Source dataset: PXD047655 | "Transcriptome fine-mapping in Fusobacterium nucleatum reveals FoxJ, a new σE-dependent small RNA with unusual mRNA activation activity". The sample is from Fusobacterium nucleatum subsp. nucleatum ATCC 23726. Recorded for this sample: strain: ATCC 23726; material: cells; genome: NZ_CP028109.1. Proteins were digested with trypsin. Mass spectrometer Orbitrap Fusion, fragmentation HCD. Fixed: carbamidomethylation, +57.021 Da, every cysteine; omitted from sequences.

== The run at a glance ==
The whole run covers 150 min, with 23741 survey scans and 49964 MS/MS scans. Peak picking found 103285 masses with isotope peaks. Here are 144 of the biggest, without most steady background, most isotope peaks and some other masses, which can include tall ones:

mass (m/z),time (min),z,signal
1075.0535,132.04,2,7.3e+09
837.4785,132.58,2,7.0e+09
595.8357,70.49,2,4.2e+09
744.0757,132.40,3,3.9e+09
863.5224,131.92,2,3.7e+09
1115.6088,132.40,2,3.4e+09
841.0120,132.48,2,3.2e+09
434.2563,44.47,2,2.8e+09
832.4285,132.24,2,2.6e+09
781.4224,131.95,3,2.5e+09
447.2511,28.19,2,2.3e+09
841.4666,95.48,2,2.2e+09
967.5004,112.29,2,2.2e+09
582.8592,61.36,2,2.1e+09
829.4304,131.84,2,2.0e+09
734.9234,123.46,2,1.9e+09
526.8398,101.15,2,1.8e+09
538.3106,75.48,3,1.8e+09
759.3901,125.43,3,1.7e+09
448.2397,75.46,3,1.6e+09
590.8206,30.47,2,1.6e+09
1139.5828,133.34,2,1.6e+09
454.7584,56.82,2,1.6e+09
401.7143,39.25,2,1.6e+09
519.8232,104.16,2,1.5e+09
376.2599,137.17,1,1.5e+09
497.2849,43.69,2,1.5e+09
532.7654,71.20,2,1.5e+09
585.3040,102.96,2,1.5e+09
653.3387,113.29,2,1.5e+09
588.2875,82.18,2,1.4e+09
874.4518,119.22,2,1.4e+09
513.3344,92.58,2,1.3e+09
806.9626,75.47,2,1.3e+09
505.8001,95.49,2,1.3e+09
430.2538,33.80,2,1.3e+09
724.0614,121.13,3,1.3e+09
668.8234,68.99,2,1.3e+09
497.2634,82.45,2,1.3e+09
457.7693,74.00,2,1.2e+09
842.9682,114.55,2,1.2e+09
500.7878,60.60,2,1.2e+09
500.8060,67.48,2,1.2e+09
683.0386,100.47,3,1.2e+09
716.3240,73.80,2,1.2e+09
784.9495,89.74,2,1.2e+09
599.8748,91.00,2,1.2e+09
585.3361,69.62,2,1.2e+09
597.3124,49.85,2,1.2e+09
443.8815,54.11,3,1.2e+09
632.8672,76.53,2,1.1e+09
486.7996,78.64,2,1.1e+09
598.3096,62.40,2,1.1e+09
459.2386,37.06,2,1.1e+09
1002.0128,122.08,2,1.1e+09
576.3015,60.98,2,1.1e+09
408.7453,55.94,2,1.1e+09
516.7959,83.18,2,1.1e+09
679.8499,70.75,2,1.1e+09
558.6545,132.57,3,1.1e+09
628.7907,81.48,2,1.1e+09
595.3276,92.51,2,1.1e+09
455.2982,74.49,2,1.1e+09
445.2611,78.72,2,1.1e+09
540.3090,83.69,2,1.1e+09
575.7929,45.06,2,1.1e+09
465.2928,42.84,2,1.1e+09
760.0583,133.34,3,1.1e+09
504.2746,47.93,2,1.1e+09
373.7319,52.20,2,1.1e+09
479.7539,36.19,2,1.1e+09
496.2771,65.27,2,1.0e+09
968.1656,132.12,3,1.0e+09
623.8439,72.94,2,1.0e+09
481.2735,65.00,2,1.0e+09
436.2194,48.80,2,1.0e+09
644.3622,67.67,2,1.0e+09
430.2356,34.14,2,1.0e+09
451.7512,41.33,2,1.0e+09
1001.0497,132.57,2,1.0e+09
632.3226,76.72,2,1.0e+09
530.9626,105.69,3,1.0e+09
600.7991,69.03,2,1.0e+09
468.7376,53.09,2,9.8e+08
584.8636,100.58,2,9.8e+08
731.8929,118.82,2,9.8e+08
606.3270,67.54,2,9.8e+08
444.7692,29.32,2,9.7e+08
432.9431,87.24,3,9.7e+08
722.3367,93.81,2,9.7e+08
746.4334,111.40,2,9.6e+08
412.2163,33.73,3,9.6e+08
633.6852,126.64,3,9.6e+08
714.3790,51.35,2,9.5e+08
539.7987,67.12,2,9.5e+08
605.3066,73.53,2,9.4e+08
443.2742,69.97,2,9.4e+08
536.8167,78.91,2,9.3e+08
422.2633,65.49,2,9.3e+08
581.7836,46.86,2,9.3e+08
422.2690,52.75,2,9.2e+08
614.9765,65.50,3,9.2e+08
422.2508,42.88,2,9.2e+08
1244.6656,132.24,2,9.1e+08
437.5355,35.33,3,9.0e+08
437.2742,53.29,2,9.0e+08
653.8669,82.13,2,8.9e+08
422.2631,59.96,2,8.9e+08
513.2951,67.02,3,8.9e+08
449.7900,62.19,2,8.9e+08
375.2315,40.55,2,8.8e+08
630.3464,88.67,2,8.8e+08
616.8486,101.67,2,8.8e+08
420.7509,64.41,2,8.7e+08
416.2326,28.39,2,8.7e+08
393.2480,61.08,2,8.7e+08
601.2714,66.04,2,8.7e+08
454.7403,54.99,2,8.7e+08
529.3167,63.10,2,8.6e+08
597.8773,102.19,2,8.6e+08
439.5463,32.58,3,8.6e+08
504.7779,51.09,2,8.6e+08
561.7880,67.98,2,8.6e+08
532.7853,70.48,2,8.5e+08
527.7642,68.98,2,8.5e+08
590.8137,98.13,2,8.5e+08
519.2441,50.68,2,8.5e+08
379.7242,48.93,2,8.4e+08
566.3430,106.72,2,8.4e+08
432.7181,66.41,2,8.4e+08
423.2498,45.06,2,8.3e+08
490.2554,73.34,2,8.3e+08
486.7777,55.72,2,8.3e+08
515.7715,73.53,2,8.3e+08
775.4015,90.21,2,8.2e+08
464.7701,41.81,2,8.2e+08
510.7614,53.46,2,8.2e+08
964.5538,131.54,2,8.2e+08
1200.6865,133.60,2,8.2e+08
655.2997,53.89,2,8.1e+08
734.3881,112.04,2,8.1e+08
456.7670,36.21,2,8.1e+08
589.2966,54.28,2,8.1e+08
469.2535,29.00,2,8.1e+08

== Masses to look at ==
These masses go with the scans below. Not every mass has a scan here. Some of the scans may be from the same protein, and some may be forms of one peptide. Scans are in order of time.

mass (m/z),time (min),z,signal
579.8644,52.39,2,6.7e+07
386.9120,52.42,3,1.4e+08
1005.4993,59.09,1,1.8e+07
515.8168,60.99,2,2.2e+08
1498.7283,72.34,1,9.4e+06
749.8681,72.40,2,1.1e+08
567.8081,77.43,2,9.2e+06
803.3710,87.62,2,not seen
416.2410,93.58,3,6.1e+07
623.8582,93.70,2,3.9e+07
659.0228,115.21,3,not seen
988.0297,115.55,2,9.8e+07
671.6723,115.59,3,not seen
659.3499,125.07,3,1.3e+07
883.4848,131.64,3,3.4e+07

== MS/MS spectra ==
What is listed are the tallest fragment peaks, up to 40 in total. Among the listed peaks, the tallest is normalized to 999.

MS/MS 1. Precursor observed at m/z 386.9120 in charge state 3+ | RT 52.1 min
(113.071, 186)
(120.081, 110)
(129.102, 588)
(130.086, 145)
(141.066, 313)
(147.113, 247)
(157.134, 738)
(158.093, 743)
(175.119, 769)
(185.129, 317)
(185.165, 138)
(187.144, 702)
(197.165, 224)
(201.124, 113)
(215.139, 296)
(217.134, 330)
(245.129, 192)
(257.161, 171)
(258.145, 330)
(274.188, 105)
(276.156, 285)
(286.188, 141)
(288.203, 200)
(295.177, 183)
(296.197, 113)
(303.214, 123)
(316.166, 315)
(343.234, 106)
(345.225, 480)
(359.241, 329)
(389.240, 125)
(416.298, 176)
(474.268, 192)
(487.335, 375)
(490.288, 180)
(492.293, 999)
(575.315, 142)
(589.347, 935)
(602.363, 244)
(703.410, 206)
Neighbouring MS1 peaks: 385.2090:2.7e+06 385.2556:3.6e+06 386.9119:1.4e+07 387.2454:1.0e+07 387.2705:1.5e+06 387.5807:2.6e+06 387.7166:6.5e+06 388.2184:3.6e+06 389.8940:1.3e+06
Interpreted peaks:
147.113: y1
303.214: y2
416.298: y3
487.335: y4
602.363: y5
703.410: y6
343.234: b3
129.102: y1-H2O
130.086: y1-NH3
286.188: y2-NH3
Possible sequences:
1. KITLTDAIRK (confidence 90%)
From: Ribosome hibernation promoting factor (raiA, D5RD85)

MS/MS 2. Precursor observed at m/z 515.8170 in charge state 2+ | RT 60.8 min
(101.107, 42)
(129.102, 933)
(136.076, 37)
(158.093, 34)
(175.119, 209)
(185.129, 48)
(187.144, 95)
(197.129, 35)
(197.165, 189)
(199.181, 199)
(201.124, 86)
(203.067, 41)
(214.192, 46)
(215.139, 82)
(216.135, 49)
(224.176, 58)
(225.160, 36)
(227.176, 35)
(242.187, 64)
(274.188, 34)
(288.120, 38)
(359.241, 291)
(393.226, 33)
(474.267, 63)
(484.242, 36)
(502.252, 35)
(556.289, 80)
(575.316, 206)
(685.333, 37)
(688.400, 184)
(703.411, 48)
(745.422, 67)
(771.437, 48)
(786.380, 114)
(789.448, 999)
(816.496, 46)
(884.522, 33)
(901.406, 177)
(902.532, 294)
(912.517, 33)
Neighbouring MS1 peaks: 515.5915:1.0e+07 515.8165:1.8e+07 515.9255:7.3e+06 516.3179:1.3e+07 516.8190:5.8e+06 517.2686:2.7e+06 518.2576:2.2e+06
Against scan 1, this peptide measures about 128.09 Da lighter. Shifted by that mass: scan 1's y2 to 175.119 (y1 here), y4 to 359.241 (y3 here), y5 to 474.267 (y4 here), y6 to 575.316 (y5 here).
Interpreted peaks:
175.119: y1
359.241: y3
474.267: y4
575.316: y5
688.400: y6
789.448: y7
902.532: y8
242.187: b2
158.093: y1-NH3
771.437: y7-H2O
884.522: y8-H2O
224.176: b2-H2O
225.160: b2-NH3
101.107: a1
214.192: a2
185.129: internal-AI
187.144: internal-IT-CO
197.129: internal-IT-H2O
215.139: internal-IT
288.120: internal-TDA
Possible sequences:
1. KITLTDAIR (confidence 99%)
From: Ribosome hibernation promoting factor (raiA, D5RD85)
Another precursor seems to contribute: LISDSKDTEYFAR (3+, m/z 515.59): b2 227.176, y3 393.226, y4 556.289, y5 685.333, y6 786.380, y7 901.406

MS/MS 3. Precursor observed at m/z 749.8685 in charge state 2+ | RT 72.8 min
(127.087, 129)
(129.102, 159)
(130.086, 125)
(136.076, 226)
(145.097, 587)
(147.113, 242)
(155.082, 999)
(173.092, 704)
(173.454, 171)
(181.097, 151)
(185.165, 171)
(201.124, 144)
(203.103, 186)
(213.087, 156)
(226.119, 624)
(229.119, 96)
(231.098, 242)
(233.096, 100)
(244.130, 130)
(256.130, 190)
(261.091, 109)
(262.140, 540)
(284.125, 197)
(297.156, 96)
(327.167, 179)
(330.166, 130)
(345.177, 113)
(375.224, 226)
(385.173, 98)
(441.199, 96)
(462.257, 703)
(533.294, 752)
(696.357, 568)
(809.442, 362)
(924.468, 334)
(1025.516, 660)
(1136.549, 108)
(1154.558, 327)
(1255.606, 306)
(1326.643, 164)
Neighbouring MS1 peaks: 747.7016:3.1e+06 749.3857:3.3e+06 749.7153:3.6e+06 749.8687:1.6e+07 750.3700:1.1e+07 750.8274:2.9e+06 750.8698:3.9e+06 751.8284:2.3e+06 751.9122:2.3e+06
Interpreted peaks:
147.113: y1
262.140: y2
375.224: y3
462.257: y4
533.294: y5
696.357: y6
809.442: y7
924.468: y8
1025.516: y9
1154.558: y10
1255.606: y11
1326.643: y12
173.092: b2
244.130: b3
345.177: b4
129.102: y1-H2O
130.086: y1-NH3
1136.549: y10-H2O
155.082: b2-H2O
226.119: b3-H2O
327.167: b4-H2O
145.097: a2
201.124: internal-SI
203.103: internal-TE-CO
213.087: internal-TE-H2O
229.119: internal-DL
231.098: internal-TE
330.166: internal-TDL
136.076: Imm-Y
Possible sequences:
1. ATATETDLYASIDK (confidence 99%)
From: Ribosome hibernation promoting factor (raiA, D5RD85)

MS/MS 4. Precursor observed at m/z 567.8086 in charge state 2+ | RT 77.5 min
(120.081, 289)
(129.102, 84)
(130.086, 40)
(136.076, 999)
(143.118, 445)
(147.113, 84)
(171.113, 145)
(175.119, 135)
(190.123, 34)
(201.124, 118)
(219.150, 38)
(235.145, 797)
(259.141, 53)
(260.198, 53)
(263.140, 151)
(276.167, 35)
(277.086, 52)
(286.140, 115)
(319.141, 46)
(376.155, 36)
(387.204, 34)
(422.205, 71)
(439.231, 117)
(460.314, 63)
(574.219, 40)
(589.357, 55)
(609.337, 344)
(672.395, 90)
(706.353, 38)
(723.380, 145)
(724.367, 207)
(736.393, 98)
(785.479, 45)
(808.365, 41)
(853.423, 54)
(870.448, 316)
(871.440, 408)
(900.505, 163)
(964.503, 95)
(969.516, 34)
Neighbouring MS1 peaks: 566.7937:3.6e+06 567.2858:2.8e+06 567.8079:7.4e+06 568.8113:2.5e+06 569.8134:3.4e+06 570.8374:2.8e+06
Interpreted peaks:
147.113: y1
260.198: y2
460.314: y4
589.357: y5
736.393: y6
964.503: y8
171.113: b2
286.140: b3
129.102: y1-H2O
130.086: y1-NH3
672.395: y6-CH4SO
785.479: y7-CH4SO
900.505: y8-CH4SO
143.118: a2
Possible sequences:
1. AVDIM[+15.9949]ESLLK (confidence 99%)
From: Ribosome hibernation promoting factor (raiA, D5RD85)
Another precursor seems to contribute: YVFNGIYTR (2+, m/z 566.79): y1 175.119, b2 263.140, y2 276.167, y3 439.231, y5 609.337, y6 723.380, y7 870.448, y8 969.516

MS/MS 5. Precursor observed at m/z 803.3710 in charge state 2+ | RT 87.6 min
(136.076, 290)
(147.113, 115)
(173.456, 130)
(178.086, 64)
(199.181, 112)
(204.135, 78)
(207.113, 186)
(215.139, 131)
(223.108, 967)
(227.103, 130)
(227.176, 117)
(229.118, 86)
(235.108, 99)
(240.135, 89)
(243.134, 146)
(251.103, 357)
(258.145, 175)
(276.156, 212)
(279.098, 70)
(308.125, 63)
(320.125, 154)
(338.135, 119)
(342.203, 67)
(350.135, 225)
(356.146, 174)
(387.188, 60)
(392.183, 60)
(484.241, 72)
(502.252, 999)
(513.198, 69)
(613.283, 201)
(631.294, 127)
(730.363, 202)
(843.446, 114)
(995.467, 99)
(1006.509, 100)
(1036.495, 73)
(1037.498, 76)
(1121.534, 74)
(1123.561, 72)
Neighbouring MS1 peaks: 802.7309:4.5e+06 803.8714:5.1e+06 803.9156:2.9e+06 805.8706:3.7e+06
Interpreted peaks:
147.113: y1
276.156: y2
502.252: y4
631.294: y5
730.363: y6
843.446: y7
1006.509: y8
1121.534: y9
251.103: b2
338.135: b3
258.145: y2-H2O
387.188: y3-H2O
484.241: y4-H2O
613.283: y5-H2O
320.125: b3-H2O
223.108: a2
207.113: internal-SF-CO
227.103: internal-EP
229.118: internal-VE
235.108: internal-SF
279.098: internal-DY
342.203: internal-IVE
350.135: internal-SFD
356.146: internal-EPE
392.183: internal-DYI
513.198: internal-YSFD
136.076: Imm-Y
Possible sequences:
1. SYSFDYIVEPEEK (confidence 99%)
From: Ribosome hibernation promoting factor (raiA, D5RD85)

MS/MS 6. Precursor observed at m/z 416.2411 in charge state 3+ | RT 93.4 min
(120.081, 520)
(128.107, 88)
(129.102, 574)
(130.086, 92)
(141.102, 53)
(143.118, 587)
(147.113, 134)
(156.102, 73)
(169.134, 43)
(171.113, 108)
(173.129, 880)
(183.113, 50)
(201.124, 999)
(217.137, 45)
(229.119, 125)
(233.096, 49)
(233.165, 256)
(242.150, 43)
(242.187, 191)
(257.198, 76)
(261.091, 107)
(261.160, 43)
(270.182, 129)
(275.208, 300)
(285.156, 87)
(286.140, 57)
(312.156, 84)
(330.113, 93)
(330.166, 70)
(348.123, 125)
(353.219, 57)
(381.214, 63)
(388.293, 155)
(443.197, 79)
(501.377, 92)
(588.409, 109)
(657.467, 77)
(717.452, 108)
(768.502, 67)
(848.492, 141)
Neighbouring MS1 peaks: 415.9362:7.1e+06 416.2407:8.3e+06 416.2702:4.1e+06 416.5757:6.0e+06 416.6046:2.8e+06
Against scan 4, this peptide measures about 112.10 Da heavier. Recurring here: scan 4's b2, b3 and y1. Shifted by that mass: that scan's y6 to 848.492 (y7 here).
Interpreted peaks:
147.113: y1
275.208: y2
388.293: y3
501.377: y4
588.409: y5
717.452: y6
848.492: y7
171.113: b2
286.140: b3
129.102: y1-H2O
130.086: y1-NH3
257.198: y2-H2O
381.214: b4-H2O
143.118: a2
312.156: internal-ESL-H2O
330.113: internal-MES-H2O
330.166: internal-ESL
348.123: internal-MES
Possible sequences:
1. AVDIMESLLKK (confidence 99%)
From: Ribosome hibernation promoting factor (raiA, D5RD85)

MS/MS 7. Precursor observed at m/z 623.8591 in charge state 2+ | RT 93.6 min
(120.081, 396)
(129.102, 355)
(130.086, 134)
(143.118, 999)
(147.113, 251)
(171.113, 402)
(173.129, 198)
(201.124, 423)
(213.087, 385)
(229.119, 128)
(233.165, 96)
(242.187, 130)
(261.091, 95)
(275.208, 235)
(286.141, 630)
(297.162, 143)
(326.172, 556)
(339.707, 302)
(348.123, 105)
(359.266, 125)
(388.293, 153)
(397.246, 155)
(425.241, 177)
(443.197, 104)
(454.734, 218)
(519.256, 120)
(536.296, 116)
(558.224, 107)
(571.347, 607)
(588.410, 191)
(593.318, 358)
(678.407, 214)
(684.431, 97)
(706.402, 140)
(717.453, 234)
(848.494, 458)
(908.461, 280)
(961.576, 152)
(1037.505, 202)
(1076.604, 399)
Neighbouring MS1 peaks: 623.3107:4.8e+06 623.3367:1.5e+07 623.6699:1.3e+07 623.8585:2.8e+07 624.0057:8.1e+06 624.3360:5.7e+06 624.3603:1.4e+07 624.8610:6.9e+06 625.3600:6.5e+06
Same neutral mass as scan 6, in a different charge state and at about the same time. The peaks in common include scan 6's b2, b3, y1, y2, y3, y5, y6 and y7.
Interpreted peaks:
147.113: y1
275.208: y2
388.293: y3
588.410: y5
717.453: y6
848.494: y7
961.576: y8
1076.604: y9
171.113: b2
286.141: b3
129.102: y1-H2O
130.086: y1-NH3
143.118: a2
173.129: internal-SL-CO
201.124: internal-SL
229.119: internal-DI
242.187: internal-LK
261.091: internal-ME
348.123: internal-MES
Possible sequences:
1. AVDIMESLLKK (confidence 99%)
From: Ribosome hibernation promoting factor (raiA, D5RD85)
Another precursor seems to contribute: HRIEGISDEFIPDLVK (3+, m/z 623.34): y3 359.266, b4 536.296, y5 571.347, b5 593.318, y6 684.431, b6 706.402, b8 908.461, b9 1037.505

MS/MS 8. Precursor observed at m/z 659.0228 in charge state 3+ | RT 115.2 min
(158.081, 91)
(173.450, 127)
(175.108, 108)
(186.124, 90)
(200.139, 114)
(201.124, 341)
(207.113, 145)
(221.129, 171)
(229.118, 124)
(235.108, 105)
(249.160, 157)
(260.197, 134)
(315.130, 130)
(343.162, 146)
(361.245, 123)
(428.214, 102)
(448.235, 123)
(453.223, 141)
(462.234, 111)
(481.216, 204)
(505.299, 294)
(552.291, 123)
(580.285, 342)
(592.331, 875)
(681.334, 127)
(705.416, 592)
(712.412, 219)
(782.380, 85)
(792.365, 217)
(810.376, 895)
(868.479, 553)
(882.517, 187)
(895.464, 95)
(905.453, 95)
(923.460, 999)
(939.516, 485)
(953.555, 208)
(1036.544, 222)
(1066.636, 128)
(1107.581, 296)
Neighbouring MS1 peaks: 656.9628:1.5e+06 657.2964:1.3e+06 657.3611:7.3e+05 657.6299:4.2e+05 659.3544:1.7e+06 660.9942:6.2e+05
Interpreted peaks:
260.197: y2
361.245: y3
505.299: y5
592.331: y6
705.416: y7
868.479: y8
939.516: y9
481.216: b5
580.285: b6
681.334: b7
810.376: b8
923.460: b9
462.234: b9²⁺
1036.544: b10
1107.581: b11
792.365: b8-H2O
905.453: b9-H2O
453.223: a5
552.291: a6
782.380: a8
895.464: a9
201.124: internal-VT
207.113: internal-AY-CO
235.108: internal-AY
Possible sequences:
1. TGNAHVTEILAYLSGSTLK (confidence 99%)
From: Ribosome hibernation promoting factor (raiA, D5RD85)

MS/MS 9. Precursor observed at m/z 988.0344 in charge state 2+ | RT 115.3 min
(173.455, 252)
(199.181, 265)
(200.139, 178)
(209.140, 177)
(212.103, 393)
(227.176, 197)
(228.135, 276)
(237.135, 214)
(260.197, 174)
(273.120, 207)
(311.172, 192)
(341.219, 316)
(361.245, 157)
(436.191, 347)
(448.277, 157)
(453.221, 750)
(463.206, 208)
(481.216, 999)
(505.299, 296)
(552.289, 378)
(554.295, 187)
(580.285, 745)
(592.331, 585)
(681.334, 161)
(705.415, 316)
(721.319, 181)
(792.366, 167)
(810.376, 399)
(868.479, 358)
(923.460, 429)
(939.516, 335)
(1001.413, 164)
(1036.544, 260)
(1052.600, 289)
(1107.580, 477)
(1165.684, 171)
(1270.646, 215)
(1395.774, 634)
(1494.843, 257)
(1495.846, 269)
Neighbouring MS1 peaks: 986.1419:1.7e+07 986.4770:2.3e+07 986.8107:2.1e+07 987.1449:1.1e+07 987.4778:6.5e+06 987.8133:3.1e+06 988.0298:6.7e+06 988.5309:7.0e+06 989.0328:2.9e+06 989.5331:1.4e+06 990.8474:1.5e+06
Same neutral mass as scan 8, in a different charge state and at about the same time. The peaks in common include scan 8's b11, y2, y3, y5, y6, y7, y8 and y9.
Interpreted peaks:
260.197: y2
361.245: y3
448.277: y4
505.299: y5
592.331: y6
705.415: y7
868.479: y8
939.516: y9
1052.600: y10
1165.684: y11
1395.774: y13
1494.843: y14
273.120: b3
481.216: b5
580.285: b6
681.334: b7
810.376: b8
923.460: b9
1036.544: b10
1107.580: b11
554.295: b11²⁺
1270.646: b12
463.206: b5-H2O
792.366: b8-H2O
453.221: a5
552.289: a6
199.181: internal-IL-CO
209.140: internal-HV-CO
227.176: internal-IL
237.135: internal-HV
1495.846: y14 isotope
Possible sequences:
1. TGNAHVTEILAYLSGSTLK (confidence 90%)
From: Ribosome hibernation promoting factor (raiA, D5RD85)

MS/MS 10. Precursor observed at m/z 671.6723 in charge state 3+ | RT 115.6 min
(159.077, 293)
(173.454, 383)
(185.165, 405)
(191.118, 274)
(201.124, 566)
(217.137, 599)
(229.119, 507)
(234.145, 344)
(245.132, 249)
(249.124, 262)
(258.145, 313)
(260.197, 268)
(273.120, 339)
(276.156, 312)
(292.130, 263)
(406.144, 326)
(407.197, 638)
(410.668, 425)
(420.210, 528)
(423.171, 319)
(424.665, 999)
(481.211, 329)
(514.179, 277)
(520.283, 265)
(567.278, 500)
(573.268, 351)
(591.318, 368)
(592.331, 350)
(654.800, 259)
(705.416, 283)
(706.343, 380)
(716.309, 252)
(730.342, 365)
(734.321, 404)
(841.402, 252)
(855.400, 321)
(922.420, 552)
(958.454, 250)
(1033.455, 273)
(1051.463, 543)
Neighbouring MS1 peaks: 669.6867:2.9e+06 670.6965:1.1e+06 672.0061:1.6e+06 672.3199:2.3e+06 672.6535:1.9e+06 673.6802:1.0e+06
Interpreted peaks:
260.197: y2
592.331: y6
705.416: y7
159.077: b2
273.120: b3
424.665: b8²⁺
573.268: b11²⁺
654.800: b12²⁺
258.145: internal-LSG
Possible sequences:
1. TGNAHVTEILAYLSGSTLK plus a calcium ion in place of two protons (+37.947 Da), site not determined (confidence 40%)
From: Ribosome hibernation promoting factor (raiA, D5RD85), if the peptide is right

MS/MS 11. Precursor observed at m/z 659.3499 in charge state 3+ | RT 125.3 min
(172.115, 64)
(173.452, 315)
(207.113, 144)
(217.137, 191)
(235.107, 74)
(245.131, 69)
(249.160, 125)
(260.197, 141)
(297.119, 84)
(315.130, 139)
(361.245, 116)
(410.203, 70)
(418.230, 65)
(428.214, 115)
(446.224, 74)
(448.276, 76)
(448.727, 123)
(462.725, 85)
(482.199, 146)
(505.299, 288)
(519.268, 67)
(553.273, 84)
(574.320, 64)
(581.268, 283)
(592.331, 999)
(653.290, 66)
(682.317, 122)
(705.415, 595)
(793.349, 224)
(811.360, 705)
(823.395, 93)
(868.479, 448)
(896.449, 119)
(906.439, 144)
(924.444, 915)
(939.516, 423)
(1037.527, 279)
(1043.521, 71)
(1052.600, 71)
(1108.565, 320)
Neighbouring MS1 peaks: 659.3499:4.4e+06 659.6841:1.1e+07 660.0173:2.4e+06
Against scan 9, the neutral mass is about 0.97 Da heavier. Shared peaks include scan 9's y3, y4, y5, y6, y7, y8, y9 and y10. Shifted by that mass: that scan's b5 to 482.199, b6 to 581.268, b7 to 682.317, b8 to 811.360, b9 to 924.444.
Interpreted peaks:
260.197: y2
361.245: y3
448.276: y4
505.299: y5
592.331: y6
705.415: y7
868.479: y8
939.516: y9
1052.600: y10
482.199: b5
581.268: b6
682.317: b7
811.360: b8
924.444: b9
462.725: b9²⁺
1037.527: b10
519.268: b10²⁺
1108.565: b11
574.320: y6-H2O
793.349: b8-H2O
906.439: b9-H2O
553.273: a6
896.449: a9
207.113: internal-AY-CO
235.107: internal-AY
Possible sequences:
1. TGN[+0.9840]AHVTEILAYLSGSTLK (confidence 90%)
From: Ribosome hibernation promoting factor (raiA, D5RD85)

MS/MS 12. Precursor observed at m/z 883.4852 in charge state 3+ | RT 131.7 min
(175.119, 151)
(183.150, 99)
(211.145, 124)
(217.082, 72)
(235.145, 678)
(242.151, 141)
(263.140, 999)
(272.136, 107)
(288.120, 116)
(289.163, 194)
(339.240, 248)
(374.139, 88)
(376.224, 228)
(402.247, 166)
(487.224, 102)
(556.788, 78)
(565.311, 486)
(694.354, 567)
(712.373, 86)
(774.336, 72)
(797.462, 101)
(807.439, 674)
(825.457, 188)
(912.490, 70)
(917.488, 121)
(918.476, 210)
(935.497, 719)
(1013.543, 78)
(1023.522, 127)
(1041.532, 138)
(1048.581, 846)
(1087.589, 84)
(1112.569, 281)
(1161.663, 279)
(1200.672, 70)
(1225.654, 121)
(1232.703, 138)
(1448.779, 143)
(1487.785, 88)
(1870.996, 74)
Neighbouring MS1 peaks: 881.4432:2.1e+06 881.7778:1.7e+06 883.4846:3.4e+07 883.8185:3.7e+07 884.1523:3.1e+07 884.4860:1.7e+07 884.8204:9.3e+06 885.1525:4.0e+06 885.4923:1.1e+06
Interpreted peaks:
175.119: y1
289.163: y2
402.247: y3
565.311: y4
694.354: y5
807.439: y6
935.497: y7
1048.581: y8
1161.663: y9
1232.703: y10
1448.779: y12
263.140: b2
376.224: b3
1087.589: b9
1200.672: b10
1487.785: b13
272.136: y2-NH3
917.488: y7-H2O
918.476: y7-NH3
1870.996: y16-CH4SO
235.145: a2
183.150: internal-LP-CO
211.145: internal-LP
217.082: internal-SE
242.151: internal-LQ
288.120: internal-SEA
339.240: internal-PLK
374.139: internal-PM[+15.9949]E
487.224: internal-PM[+15.9949]EI
712.373: internal-PLKPM[+15.9949]E
Possible sequences:
1. VYLPLKPM[+15.9949]EISEAILQLEYLNR (confidence 99%)
From: Ribosome hibernation promoting factor (raiA, D5RD85)

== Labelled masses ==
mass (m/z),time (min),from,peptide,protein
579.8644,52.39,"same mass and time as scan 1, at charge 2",KITLTDAIRK,raiA
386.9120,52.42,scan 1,KITLTDAIRK,raiA
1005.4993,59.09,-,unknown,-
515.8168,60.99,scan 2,KITLTDAIR,raiA
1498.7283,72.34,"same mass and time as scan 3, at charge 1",ATATETDLYASIDK,raiA
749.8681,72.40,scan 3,ATATETDLYASIDK,raiA
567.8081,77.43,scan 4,AVDIM[+15.9949]ESLLK,raiA
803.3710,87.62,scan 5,SYSFDYIVEPEEK,raiA
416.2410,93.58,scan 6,AVDIMESLLKK,raiA
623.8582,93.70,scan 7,AVDIMESLLKK,raiA
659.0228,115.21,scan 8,TGNAHVTEILAYLSGSTLK,raiA
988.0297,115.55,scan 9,TGNAHVTEILAYLSGSTLK,raiA
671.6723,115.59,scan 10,"TGNAHVTEILAYLSGSTLK and a calcium ion in place of two protons (+37.947 Da), position not fixed by the fragments (only a guess)","raiA, if the peptide is right"
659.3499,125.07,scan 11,TGN[+0.9840]AHVTEILAYLSGSTLK,raiA
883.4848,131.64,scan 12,VYLPLKPM[+15.9949]EISEAILQLEYLNR,raiA

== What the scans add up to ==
- Scans 1, 2, 3, 4, 5, 6, 7, 8, 9, 11 and 12: 8 peptides of Ribosome hibernation promoting factor (raiA, D5RD85). These scans cover residues 9-18, 48-91, 109-121 and 131-152 of its 181 residues. Scan 10 may belong here too.